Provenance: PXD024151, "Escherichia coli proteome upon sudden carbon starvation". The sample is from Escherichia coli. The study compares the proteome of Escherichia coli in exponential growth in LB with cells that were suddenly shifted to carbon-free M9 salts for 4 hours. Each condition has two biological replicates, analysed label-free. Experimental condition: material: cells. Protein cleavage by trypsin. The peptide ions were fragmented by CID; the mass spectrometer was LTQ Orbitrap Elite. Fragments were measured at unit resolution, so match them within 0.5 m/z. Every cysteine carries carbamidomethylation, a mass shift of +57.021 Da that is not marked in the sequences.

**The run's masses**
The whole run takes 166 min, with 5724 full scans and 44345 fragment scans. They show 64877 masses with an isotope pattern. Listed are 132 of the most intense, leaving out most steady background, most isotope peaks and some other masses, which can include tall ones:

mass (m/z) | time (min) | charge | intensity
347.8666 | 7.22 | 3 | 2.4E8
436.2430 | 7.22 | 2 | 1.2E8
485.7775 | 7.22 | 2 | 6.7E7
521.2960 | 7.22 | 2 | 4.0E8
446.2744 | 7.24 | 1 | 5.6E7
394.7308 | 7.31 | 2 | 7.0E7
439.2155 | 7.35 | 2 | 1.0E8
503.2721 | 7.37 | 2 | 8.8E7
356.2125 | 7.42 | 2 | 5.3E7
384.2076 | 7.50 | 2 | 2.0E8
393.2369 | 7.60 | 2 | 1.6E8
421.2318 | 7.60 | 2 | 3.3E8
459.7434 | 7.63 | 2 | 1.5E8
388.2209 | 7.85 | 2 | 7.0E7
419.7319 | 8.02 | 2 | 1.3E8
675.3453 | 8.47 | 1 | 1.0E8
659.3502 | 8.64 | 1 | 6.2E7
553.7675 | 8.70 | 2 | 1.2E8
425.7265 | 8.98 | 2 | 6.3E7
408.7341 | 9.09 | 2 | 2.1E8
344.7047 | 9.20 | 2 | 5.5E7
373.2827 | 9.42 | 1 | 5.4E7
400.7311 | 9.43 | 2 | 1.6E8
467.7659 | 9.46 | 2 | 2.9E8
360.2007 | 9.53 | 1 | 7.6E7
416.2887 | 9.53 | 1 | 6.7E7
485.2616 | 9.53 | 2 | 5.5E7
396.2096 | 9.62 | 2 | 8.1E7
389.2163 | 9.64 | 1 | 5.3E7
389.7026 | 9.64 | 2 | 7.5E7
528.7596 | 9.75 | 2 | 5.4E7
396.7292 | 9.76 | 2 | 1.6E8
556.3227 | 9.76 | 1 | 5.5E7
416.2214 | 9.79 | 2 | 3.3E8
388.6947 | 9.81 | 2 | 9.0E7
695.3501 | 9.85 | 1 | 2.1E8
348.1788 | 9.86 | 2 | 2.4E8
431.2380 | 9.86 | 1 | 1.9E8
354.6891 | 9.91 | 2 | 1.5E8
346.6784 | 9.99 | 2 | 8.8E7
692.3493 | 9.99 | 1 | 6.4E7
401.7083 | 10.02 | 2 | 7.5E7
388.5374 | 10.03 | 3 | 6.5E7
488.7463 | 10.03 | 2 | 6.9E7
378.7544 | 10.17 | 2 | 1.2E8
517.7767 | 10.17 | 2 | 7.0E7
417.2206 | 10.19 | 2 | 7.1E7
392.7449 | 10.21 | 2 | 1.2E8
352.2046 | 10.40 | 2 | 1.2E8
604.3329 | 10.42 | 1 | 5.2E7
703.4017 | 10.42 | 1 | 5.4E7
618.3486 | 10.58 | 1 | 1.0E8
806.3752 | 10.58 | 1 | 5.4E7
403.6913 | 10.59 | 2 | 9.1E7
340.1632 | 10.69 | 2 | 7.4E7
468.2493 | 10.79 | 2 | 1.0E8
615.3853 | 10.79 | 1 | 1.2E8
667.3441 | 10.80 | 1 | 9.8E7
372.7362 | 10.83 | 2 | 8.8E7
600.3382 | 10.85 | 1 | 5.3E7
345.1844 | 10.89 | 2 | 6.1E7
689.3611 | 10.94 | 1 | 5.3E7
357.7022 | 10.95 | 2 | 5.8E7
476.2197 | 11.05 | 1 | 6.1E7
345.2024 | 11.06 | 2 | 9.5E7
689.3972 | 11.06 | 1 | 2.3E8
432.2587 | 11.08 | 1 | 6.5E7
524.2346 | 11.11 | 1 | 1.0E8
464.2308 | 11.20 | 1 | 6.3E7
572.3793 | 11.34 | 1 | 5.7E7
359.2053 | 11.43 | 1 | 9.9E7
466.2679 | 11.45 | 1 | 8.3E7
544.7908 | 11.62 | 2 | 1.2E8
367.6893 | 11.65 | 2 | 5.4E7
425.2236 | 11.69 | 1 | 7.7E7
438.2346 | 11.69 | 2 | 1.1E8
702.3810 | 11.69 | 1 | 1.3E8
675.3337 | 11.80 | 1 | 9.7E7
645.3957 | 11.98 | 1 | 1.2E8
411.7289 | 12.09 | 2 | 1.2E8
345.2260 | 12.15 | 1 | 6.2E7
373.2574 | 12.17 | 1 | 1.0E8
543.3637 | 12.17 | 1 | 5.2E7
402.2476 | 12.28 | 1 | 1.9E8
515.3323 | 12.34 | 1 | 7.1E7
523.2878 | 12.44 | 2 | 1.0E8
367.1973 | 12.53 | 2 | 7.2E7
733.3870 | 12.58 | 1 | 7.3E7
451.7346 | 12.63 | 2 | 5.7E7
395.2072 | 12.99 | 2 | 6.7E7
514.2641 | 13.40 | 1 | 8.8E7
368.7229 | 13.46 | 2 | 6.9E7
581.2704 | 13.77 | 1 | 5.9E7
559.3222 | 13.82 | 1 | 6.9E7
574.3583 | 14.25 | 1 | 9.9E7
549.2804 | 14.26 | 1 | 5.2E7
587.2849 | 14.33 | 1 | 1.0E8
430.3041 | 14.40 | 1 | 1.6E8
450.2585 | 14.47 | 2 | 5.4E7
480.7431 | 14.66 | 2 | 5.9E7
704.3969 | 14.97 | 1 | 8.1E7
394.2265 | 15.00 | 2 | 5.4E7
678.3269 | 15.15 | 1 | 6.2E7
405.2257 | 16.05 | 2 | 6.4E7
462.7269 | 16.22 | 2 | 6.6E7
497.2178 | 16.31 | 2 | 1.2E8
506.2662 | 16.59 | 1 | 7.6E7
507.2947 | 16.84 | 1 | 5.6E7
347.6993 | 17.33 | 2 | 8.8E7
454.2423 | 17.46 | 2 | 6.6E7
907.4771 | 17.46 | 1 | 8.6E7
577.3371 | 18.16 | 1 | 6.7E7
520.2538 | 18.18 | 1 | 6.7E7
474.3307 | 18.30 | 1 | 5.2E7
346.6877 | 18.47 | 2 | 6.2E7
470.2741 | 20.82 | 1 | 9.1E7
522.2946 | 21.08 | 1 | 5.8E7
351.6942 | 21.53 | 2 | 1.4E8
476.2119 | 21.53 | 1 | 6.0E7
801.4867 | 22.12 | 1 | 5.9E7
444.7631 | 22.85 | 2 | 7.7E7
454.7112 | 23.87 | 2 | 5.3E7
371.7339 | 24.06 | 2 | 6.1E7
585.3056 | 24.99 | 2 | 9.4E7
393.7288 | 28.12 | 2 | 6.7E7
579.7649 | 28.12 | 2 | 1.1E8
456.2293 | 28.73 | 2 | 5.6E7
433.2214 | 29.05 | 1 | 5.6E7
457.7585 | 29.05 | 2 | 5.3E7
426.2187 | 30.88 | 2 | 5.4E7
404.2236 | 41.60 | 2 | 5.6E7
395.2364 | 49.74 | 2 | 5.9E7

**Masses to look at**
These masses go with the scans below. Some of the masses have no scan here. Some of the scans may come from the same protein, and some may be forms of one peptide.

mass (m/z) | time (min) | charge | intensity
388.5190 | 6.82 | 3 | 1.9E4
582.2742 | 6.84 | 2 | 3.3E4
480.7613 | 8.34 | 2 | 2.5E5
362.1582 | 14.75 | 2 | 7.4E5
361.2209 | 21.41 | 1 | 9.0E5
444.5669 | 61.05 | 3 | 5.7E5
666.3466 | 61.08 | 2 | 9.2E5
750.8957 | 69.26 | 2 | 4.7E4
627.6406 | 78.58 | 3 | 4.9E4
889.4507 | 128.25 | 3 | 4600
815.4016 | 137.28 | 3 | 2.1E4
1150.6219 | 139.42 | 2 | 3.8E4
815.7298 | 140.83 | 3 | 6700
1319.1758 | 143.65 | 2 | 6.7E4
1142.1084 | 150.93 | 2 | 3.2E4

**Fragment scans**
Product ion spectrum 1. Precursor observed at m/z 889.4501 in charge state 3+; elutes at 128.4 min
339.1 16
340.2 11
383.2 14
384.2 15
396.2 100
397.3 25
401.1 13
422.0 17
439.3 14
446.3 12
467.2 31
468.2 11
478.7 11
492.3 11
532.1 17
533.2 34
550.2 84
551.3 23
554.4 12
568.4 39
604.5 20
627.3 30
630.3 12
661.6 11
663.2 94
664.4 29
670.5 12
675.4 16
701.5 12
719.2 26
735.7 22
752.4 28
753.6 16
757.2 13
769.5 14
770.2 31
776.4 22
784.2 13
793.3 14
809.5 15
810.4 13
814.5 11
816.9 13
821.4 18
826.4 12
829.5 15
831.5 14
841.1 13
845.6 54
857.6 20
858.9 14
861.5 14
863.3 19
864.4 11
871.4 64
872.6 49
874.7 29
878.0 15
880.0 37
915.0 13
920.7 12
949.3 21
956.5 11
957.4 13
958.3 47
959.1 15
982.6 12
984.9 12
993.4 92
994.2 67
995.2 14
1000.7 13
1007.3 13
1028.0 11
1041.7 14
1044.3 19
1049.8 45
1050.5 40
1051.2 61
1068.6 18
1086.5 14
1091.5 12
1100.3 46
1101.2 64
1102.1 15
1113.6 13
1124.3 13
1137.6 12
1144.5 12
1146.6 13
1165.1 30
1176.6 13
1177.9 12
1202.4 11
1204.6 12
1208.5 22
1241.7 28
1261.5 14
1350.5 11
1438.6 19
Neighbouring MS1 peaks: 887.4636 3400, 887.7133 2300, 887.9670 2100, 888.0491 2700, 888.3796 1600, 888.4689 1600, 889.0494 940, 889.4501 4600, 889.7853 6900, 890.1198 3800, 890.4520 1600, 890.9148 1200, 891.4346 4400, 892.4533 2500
Peak labels:
- 396.2: b4
- 397.3: b4 isotope
- 467.2: b5
- 468.2: b5 isotope
- 568.4: b6
- 675.4: y5
- 752.4: b8
- 753.6: b8 isotope
- 809.5: y13^2
- 845.6: y7
- 956.5: y8-17
- 958.3: y16^2
- 993.4: y17^2
- 1050.5: y18^2
- 1068.6: y9-18
- 1086.5: y9
- 1100.3: y19^2
- 1146.6: b12
Leading candidate: (-17.03)-QLNGATIAEPAPYRDIQGLEHFDK [90%]

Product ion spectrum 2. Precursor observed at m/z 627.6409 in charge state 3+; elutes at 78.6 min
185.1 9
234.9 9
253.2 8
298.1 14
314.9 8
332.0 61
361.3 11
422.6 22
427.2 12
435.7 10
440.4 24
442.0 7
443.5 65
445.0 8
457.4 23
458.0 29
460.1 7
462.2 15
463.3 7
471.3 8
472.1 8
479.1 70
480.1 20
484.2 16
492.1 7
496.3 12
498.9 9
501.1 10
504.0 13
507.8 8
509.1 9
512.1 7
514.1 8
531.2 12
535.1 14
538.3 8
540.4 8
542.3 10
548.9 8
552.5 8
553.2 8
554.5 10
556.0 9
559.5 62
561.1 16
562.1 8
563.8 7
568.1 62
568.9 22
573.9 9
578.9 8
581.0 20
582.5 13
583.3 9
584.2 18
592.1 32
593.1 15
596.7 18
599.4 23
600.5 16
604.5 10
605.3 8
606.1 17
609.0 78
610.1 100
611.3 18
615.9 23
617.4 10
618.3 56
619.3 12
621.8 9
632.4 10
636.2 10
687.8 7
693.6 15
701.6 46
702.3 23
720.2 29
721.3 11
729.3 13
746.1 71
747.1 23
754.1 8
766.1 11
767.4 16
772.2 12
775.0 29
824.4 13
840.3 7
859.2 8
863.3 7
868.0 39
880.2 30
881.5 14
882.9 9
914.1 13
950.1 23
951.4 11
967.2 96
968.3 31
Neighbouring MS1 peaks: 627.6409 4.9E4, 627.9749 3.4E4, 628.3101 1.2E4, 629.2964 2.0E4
Peak labels:
- 332.0: y3
- 479.1: y4
- 480.1: y4 isotope
- 484.2: y8^2
- 492.1: b10-18^2
- 501.1: b10^2
- 561.1: b5
- 568.1: y10^2
- 592.1: y5
- 593.1: y5 isotope
- 621.8: parent-18^3
- 701.6: b13^2
- 720.2: y6
- 721.3: y6 isotope
- 746.1: b7
- 747.1: b7 isotope
- 868.0: b16^2
- 880.2: y7
- 967.2: y8
- 968.3: y8 isotope
Leading candidate: SKVDMANPASCQLFGQK [99%]

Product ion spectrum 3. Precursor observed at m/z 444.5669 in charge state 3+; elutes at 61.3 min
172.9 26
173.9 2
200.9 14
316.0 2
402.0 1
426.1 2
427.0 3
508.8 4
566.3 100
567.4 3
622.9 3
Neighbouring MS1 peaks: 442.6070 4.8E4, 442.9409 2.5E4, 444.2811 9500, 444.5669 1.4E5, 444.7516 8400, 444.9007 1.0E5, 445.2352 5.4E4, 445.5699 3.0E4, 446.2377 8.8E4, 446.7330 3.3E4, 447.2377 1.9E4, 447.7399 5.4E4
Peak labels:
- 172.9: a2
- 200.9: b2
- 316.0: b3
- 427.0: b4-18
- 508.8: y9^2
- 566.3: y10^2
- 622.9: y11^2
Leading candidate: SLDEVRDDIAAK [90%]

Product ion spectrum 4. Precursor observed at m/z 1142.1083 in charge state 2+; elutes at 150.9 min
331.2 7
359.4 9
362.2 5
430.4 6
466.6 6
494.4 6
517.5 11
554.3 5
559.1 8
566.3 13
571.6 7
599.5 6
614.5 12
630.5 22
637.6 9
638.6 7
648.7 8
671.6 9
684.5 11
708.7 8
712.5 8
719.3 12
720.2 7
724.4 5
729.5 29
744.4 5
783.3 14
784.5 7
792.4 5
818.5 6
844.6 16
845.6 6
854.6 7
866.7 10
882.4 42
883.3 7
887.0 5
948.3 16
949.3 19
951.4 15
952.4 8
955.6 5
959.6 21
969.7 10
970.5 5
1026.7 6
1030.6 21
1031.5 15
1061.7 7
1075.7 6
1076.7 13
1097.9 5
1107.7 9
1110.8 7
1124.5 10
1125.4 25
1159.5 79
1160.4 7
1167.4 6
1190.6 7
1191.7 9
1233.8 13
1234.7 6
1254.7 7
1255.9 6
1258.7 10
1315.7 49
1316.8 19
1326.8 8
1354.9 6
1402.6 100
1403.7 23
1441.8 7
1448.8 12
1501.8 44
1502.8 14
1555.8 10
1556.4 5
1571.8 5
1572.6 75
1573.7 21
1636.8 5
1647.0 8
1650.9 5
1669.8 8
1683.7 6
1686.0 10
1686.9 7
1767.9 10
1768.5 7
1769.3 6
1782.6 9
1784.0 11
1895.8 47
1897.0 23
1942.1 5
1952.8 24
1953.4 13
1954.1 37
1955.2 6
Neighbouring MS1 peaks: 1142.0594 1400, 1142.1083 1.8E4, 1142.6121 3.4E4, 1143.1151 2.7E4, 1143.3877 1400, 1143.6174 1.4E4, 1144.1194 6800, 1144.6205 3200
Peak labels:
- 331.2: y3
- 430.4: y4
- 566.3: b5
- 637.6: b6
- 724.4: y14^2
- 818.5: b8-18
- 951.4: b9
- 952.4: b9 isotope
- 1075.7: y10
- 1190.6: b12-18
- 1233.8: y12
- 1234.7: y12 isotope
- 1315.7: y13-17
- 1316.8: y13-17 isotope
- 1647.0: y16
- 1683.7: b16
- 1952.8: b19
Leading candidate: (-17.03)-QLQNVAAQDVSAFSQIVAVSPK [90%]

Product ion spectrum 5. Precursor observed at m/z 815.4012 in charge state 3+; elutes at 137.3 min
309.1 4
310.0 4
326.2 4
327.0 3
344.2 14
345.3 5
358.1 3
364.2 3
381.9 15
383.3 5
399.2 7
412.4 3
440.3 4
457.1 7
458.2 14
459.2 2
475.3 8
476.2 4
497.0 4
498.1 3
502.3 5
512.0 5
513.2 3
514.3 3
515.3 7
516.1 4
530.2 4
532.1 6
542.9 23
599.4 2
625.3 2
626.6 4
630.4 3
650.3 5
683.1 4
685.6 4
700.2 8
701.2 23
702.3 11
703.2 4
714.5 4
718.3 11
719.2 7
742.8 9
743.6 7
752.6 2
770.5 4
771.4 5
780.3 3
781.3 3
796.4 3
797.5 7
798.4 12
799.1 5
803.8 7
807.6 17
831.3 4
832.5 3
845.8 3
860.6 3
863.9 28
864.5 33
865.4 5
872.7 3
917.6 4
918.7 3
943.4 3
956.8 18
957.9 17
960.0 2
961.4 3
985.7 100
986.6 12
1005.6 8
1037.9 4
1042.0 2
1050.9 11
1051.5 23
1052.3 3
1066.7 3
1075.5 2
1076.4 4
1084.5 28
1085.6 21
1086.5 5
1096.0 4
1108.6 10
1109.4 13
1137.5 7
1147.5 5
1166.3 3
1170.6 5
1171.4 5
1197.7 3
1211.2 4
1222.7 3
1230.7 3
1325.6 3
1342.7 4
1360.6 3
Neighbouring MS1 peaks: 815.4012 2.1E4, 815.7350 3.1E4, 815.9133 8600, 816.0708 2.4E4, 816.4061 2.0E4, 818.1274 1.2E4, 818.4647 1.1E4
Peak labels:
- 326.2: b4-18
- 344.2: b4
- 458.2: b5-17
- 459.2: b5-17 isotope
- 475.3: b5
- 476.2: b5 isotope
- 502.3: y5
- 532.1: b6
- 542.9: y10^2
- 630.4: y6
- 700.2: b7-18
- 701.2: y19^3 or b7-17
- 718.3: b7
- 742.8: y14^2
- 807.6: y15^2
- 831.3: b8
- 863.9: y16^2
- 872.7: y8
- 956.8: y17^2
- 985.7: y18^2
- 1051.5: y19^2
- 1075.5: b10
- 1084.5: y10
- 1085.6: y10 isotope
- 1108.6: y20^2
- 1197.7: y11
- 1360.6: b13
Leading candidate: NGGDMGWLEDATIPDELKNAGLK [99%]

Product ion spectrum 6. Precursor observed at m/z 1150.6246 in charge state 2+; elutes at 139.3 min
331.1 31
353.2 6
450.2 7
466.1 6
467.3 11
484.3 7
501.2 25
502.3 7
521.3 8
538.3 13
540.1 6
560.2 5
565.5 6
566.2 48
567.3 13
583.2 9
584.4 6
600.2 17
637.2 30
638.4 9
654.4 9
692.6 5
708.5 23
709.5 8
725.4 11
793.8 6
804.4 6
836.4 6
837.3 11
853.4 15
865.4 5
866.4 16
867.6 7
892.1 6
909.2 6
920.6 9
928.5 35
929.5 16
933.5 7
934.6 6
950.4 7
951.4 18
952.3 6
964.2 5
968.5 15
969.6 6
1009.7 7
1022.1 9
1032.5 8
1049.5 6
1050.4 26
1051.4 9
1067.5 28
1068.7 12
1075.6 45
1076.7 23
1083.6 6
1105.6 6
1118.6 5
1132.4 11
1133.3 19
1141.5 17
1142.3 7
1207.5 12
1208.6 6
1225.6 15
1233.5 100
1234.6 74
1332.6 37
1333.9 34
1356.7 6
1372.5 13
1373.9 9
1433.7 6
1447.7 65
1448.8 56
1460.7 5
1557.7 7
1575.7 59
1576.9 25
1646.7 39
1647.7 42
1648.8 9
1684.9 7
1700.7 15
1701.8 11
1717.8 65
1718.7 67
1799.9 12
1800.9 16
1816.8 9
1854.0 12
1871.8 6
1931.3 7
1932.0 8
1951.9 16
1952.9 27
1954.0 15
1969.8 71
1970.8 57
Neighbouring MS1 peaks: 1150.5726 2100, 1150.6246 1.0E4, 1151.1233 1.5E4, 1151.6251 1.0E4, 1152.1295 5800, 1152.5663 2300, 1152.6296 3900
Against scan 4, this peptide measures about 17.03 Da heavier. Shared peaks include that scan's y3, y10, y12 and y16. Shifted by that mass: that scan's b5 to 583.2, b6 to 654.4, b9 to 968.5, b16 to 1700.7.
Peak labels:
- 331.1: y3
- 353.2: b3-17
- 466.1: b4-18
- 467.3: b4-17
- 501.2: y5
- 502.3: y5 isotope
- 566.2: b5-17
- 567.3: b5-17 isotope
- 583.2: b5
- 600.2: y6
- 637.2: b6-17
- 638.4: b6-17 isotope
- 654.4: b6
- 725.4: b7
- 836.4: b8-17
- 853.4: b8
- 928.5: y9
- 929.5: y9 isotope
- 950.4: b9-18
- 951.4: b9-17
- 952.3: b9-17 isotope
- 968.5: b9
- 969.6: b9 isotope
- 1049.5: b10-18
- 1050.4: b10-17
- 1051.4: b10-17 isotope
- 1067.5: b10
- 1068.7: b10 isotope
- 1075.6: y10
- 1076.7: y10 isotope
- 1141.5: parent-18^2
- 1207.5: b12-18
- 1225.6: b12
- 1233.5: y12
- 1234.6: y12 isotope
- 1332.6: y13
- 1372.5: b13
- 1447.7: y14
- 1448.8: y14 isotope
- 1557.7: y15-18
- 1575.7: y15
- 1646.7: y16
- 1647.7: y16 isotope
- 1700.7: b16
- 1701.8: b16 isotope
- 1717.8: y17
- 1718.7: y17 isotope
- 1799.9: b17
- 1800.9: b17 isotope
- 1816.8: y18
- 1951.9: b19-18
- 1952.9: b19-17
- 1954.0: b19-17 isotope
Leading candidate: QLQNVAAQDVSAFSQIVAVSPK [99%]

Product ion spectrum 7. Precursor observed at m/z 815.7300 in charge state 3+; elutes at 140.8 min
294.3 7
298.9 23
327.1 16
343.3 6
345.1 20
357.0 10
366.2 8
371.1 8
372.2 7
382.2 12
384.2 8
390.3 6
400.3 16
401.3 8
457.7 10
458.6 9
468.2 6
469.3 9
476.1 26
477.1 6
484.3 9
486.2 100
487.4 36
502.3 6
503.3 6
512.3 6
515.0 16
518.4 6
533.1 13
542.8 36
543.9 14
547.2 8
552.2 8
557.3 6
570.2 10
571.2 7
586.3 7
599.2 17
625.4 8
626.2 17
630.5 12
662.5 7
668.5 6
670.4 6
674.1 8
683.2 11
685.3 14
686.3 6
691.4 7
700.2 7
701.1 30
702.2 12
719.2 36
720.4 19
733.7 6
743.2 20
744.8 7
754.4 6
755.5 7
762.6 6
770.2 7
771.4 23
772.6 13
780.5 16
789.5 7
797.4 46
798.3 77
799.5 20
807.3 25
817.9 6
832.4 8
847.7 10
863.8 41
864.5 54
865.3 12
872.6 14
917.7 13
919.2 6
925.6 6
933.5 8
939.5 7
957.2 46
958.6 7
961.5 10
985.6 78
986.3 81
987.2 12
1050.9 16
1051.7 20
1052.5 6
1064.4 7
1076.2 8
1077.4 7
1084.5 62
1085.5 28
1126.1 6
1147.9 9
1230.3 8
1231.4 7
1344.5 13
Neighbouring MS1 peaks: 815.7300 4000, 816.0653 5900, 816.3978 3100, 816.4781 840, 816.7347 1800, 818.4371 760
Against scan 5, this peptide measures about 0.99 Da heavier. Recurring here: that scan's y6, y8, y10, y10^2, y14^2, y15^2, y17^2 and y18^2.
Peak labels:
- 327.1: b4-18
- 345.1: b4
- 371.1: y4-17
- 476.1: b5
- 477.1: b5 isotope
- 484.3: y5-18
- 502.3: y5
- 515.0: b6-18
- 533.1: b6
- 542.8: y10^2
- 599.2: y11^2
- 630.5: y6
- 685.3: y13^2
- 701.1: b7-18 or y19^3
- 719.2: b7
- 720.4: b7 isotope
- 743.2: y14^2
- 798.3: y15-18^2
- 807.3: y15^2
- 832.4: b8
- 864.5: y16^2
- 872.6: y8
- 957.2: y17^2
- 985.6: y18^2
- 1050.9: y19^2
- 1076.2: b10
- 1084.5: y10
- 1085.5: y10 isotope
Leading candidate: N(+0.98)GGDMGWLEDATIPDELKNAGLK [98%]

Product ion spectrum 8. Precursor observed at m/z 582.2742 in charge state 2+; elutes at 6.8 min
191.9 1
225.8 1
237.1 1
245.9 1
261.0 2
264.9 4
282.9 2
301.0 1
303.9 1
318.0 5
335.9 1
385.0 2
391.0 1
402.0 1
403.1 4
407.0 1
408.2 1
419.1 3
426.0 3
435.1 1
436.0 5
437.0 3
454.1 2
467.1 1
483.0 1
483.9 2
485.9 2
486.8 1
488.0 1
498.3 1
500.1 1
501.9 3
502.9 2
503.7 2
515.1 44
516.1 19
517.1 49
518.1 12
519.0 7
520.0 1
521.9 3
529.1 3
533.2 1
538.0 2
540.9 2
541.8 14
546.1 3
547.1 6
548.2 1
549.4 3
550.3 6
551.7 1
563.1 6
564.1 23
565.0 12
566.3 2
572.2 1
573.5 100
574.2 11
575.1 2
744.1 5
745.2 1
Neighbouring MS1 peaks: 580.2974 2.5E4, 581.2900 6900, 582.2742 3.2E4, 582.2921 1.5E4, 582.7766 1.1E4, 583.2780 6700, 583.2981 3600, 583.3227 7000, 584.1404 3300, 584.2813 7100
Peak labels:
- 517.1: b5
- 574.2: parent-17^2
Leading candidate: QGSM(+15.99)PEDQKK [90%]

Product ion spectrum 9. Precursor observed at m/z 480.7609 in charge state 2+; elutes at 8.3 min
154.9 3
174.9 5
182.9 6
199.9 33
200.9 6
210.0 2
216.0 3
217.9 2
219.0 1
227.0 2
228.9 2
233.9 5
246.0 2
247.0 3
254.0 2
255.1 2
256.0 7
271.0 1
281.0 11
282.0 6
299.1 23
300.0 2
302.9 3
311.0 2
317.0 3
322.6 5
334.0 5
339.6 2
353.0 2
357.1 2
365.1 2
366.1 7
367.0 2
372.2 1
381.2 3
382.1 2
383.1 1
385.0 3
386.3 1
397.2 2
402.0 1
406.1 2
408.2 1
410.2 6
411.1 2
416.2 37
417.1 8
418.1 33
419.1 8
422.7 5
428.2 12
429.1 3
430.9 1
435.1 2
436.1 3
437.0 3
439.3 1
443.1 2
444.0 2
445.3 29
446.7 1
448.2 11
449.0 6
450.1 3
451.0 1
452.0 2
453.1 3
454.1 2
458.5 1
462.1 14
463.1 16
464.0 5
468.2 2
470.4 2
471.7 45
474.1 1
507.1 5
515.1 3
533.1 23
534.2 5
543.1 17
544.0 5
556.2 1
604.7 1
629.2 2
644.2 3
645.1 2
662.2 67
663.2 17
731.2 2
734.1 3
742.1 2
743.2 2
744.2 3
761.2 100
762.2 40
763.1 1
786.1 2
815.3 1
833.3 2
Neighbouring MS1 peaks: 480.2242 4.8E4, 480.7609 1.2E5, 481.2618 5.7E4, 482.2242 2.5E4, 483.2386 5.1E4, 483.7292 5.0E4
Peak labels:
- 174.9: y1
- 182.9: b2-17
- 199.9: b2
- 246.0: y2
- 281.0: b3-18
- 299.1: b3
- 317.0: y3
- 410.2: b4-18
- 418.1: y4
- 419.1: y4 isotope
- 428.2: b4
- 429.1: b4 isotope
- 445.3: y8^2
- 471.7: parent-18^2
- 533.1: y5
- 534.2: y5 isotope
- 543.1: b5
- 544.0: b5 isotope
- 662.2: y6
- 663.2: y6 isotope
- 743.2: y7-18
- 761.2: y7
- 762.2: y7 isotope
Leading candidate: AKVEDTAAR [99%]

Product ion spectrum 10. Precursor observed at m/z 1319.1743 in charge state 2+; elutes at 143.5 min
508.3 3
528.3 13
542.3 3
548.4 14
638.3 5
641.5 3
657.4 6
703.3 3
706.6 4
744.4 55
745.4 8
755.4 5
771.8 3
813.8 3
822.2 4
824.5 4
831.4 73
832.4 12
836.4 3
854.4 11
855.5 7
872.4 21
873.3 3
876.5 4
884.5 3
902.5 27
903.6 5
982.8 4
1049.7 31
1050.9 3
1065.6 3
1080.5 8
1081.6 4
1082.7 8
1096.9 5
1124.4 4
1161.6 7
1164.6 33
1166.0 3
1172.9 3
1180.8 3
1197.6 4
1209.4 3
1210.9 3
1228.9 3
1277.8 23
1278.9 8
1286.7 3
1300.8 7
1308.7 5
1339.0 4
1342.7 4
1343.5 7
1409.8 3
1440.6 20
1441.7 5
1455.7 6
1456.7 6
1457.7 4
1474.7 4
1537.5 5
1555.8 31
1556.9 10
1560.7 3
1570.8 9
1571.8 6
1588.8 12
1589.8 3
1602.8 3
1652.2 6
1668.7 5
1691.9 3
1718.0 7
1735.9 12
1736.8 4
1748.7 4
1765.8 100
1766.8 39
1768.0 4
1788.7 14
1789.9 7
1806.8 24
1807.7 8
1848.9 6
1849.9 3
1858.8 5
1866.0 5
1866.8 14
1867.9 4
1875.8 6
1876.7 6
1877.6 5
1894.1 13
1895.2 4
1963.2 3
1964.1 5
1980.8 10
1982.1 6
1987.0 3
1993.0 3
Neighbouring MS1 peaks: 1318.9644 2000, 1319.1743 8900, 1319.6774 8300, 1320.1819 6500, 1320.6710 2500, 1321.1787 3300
Peak labels:
- 528.3: b5
- 548.4: y6
- 657.4: b6
- 744.4: y8
- 745.4: y8 isotope
- 831.4: y9
- 832.4: y9 isotope
- 854.4: b8-18
- 872.4: b8
- 873.3: b8 isotope
- 884.5: y10-18
- 902.5: y10
- 903.6: y10 isotope
- 1049.7: y11
- 1050.9: y11 isotope
- 1065.6: b10-17
- 1082.7: b10
- 1164.6: y12
- 1197.6: b11
- 1277.8: y13
- 1278.9: y13 isotope
- 1342.7: b12-18
- 1440.6: y14
- 1441.7: y14 isotope
- 1455.7: b13-18
- 1555.8: y15
- 1556.9: y15 isotope
- 1560.7: a14
- 1570.8: b14-18
- 1588.8: b14
- 1589.8: b14 isotope
- 1668.7: y16
- 1718.0: b15-18
- 1735.9: b15
- 1736.8: b15 isotope
- 1765.8: y17
- 1766.8: y17 isotope
- 1788.7: b16-18
- 1806.8: b16
- 1807.7: b16 isotope
- 1848.9: y18-18
- 1866.8: y18
- 1867.9: y18 isotope
- 1875.8: b17-18
- 1894.1: b17
- 1895.2: b17 isotope
- 1980.8: y19
Leading candidate: DTVLVENTPIDYLDFASPVSGLGSK [99%]

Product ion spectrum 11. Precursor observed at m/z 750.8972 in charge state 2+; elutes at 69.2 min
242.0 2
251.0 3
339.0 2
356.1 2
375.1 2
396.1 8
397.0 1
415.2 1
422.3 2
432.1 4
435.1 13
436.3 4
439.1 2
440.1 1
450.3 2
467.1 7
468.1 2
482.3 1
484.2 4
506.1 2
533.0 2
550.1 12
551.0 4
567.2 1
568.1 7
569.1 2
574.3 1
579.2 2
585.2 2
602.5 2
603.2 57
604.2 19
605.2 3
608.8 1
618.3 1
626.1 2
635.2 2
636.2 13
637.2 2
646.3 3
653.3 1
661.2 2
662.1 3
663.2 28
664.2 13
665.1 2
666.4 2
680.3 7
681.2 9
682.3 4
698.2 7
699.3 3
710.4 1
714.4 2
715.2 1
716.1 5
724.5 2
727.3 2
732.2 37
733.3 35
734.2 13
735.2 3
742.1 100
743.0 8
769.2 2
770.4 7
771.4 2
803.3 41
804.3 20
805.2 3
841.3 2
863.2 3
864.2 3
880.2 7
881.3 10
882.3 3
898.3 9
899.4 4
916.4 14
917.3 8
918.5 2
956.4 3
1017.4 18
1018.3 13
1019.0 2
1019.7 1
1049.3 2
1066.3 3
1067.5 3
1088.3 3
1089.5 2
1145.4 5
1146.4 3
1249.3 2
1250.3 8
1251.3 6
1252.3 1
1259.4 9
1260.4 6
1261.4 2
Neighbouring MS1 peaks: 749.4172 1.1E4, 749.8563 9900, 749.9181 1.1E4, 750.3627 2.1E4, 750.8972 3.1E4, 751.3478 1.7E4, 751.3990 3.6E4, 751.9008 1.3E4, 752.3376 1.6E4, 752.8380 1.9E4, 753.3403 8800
Peak labels:
- 242.0: b2
- 356.1: b3
- 396.1: b4-17
- 397.0: b4-17 isotope
- 435.1: y3
- 436.3: y3 isotope
- 467.1: b5-17
- 468.1: b5-17 isotope
- 484.2: b5
- 506.1: y4
- 568.1: b6-17
- 569.1: b6-17 isotope
- 603.2: y5
- 604.2: y5 isotope
- 680.3: b7-18
- 681.2: b7-17
- 682.3: b7-17 isotope
- 698.2: b7
- 699.3: b7 isotope
- 732.2: y6
- 742.1: parent-18^2
- 803.3: y7
- 804.3: y7 isotope
- 881.3: b9-17
- 882.3: b9-17 isotope
- 898.3: b9
- 916.4: y8
- 917.3: y8 isotope
- 1017.4: y9
- 1018.3: y9 isotope
- 1259.4: y12
- 1260.4: y12 isotope
Leading candidate: QLNGATIAEPAPYR [99%]

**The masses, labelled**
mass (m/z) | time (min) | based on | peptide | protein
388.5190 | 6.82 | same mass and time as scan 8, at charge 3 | QGSM(+15.99)PEDQKK | ppiD
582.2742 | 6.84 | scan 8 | QGSM(+15.99)PEDQKK | ppiD
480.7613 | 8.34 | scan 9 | AKVEDTAAR | recQ
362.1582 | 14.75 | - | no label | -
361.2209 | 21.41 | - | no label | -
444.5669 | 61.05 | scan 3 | SLDEVRDDIAAK | ppiD
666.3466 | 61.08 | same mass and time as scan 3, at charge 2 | SLDEVRDDIAAK | ppiD
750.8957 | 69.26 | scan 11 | QLNGATIAEPAPYR | uvrA
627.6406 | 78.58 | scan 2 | SKVDMANPASCQLFGQK | tyrR
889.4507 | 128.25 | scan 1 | (-17.03)-QLNGATIAEPAPYRDIQGLEHFDK | uvrA
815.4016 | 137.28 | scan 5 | NGGDMGWLEDATIPDELKNAGLK | ppiD
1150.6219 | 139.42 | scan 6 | QLQNVAAQDVSAFSQIVAVSPK | tyrR
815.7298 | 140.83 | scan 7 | N(+0.98)GGDMGWLEDATIPDELKNAGLK | ppiD
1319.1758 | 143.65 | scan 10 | DTVLVENTPIDYLDFASPVSGLGSK | ubiD
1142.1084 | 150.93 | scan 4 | (-17.03)-QLQNVAAQDVSAFSQIVAVSPK | tyrR

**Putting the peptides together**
- Scans 1 and 11: 2 peptides of UvrABC system protein A (uvrA, Q8X5U9). These scans cover residues 661-684 of its 940 residues.
- Scans 2, 4 and 6: 2 peptides of HTH-type transcriptional regulatory protein TyrR (tyrR, P07604). These scans cover residues 100-116 and 191-212 of its 513 residues.
- Scans 3, 5, 7 and 8: 3 peptides of Periplasmic chaperone PpiD (ppiD, P0ADY1). These scans cover residues 311-333, 363-374 and 577-586 of its 623 residues.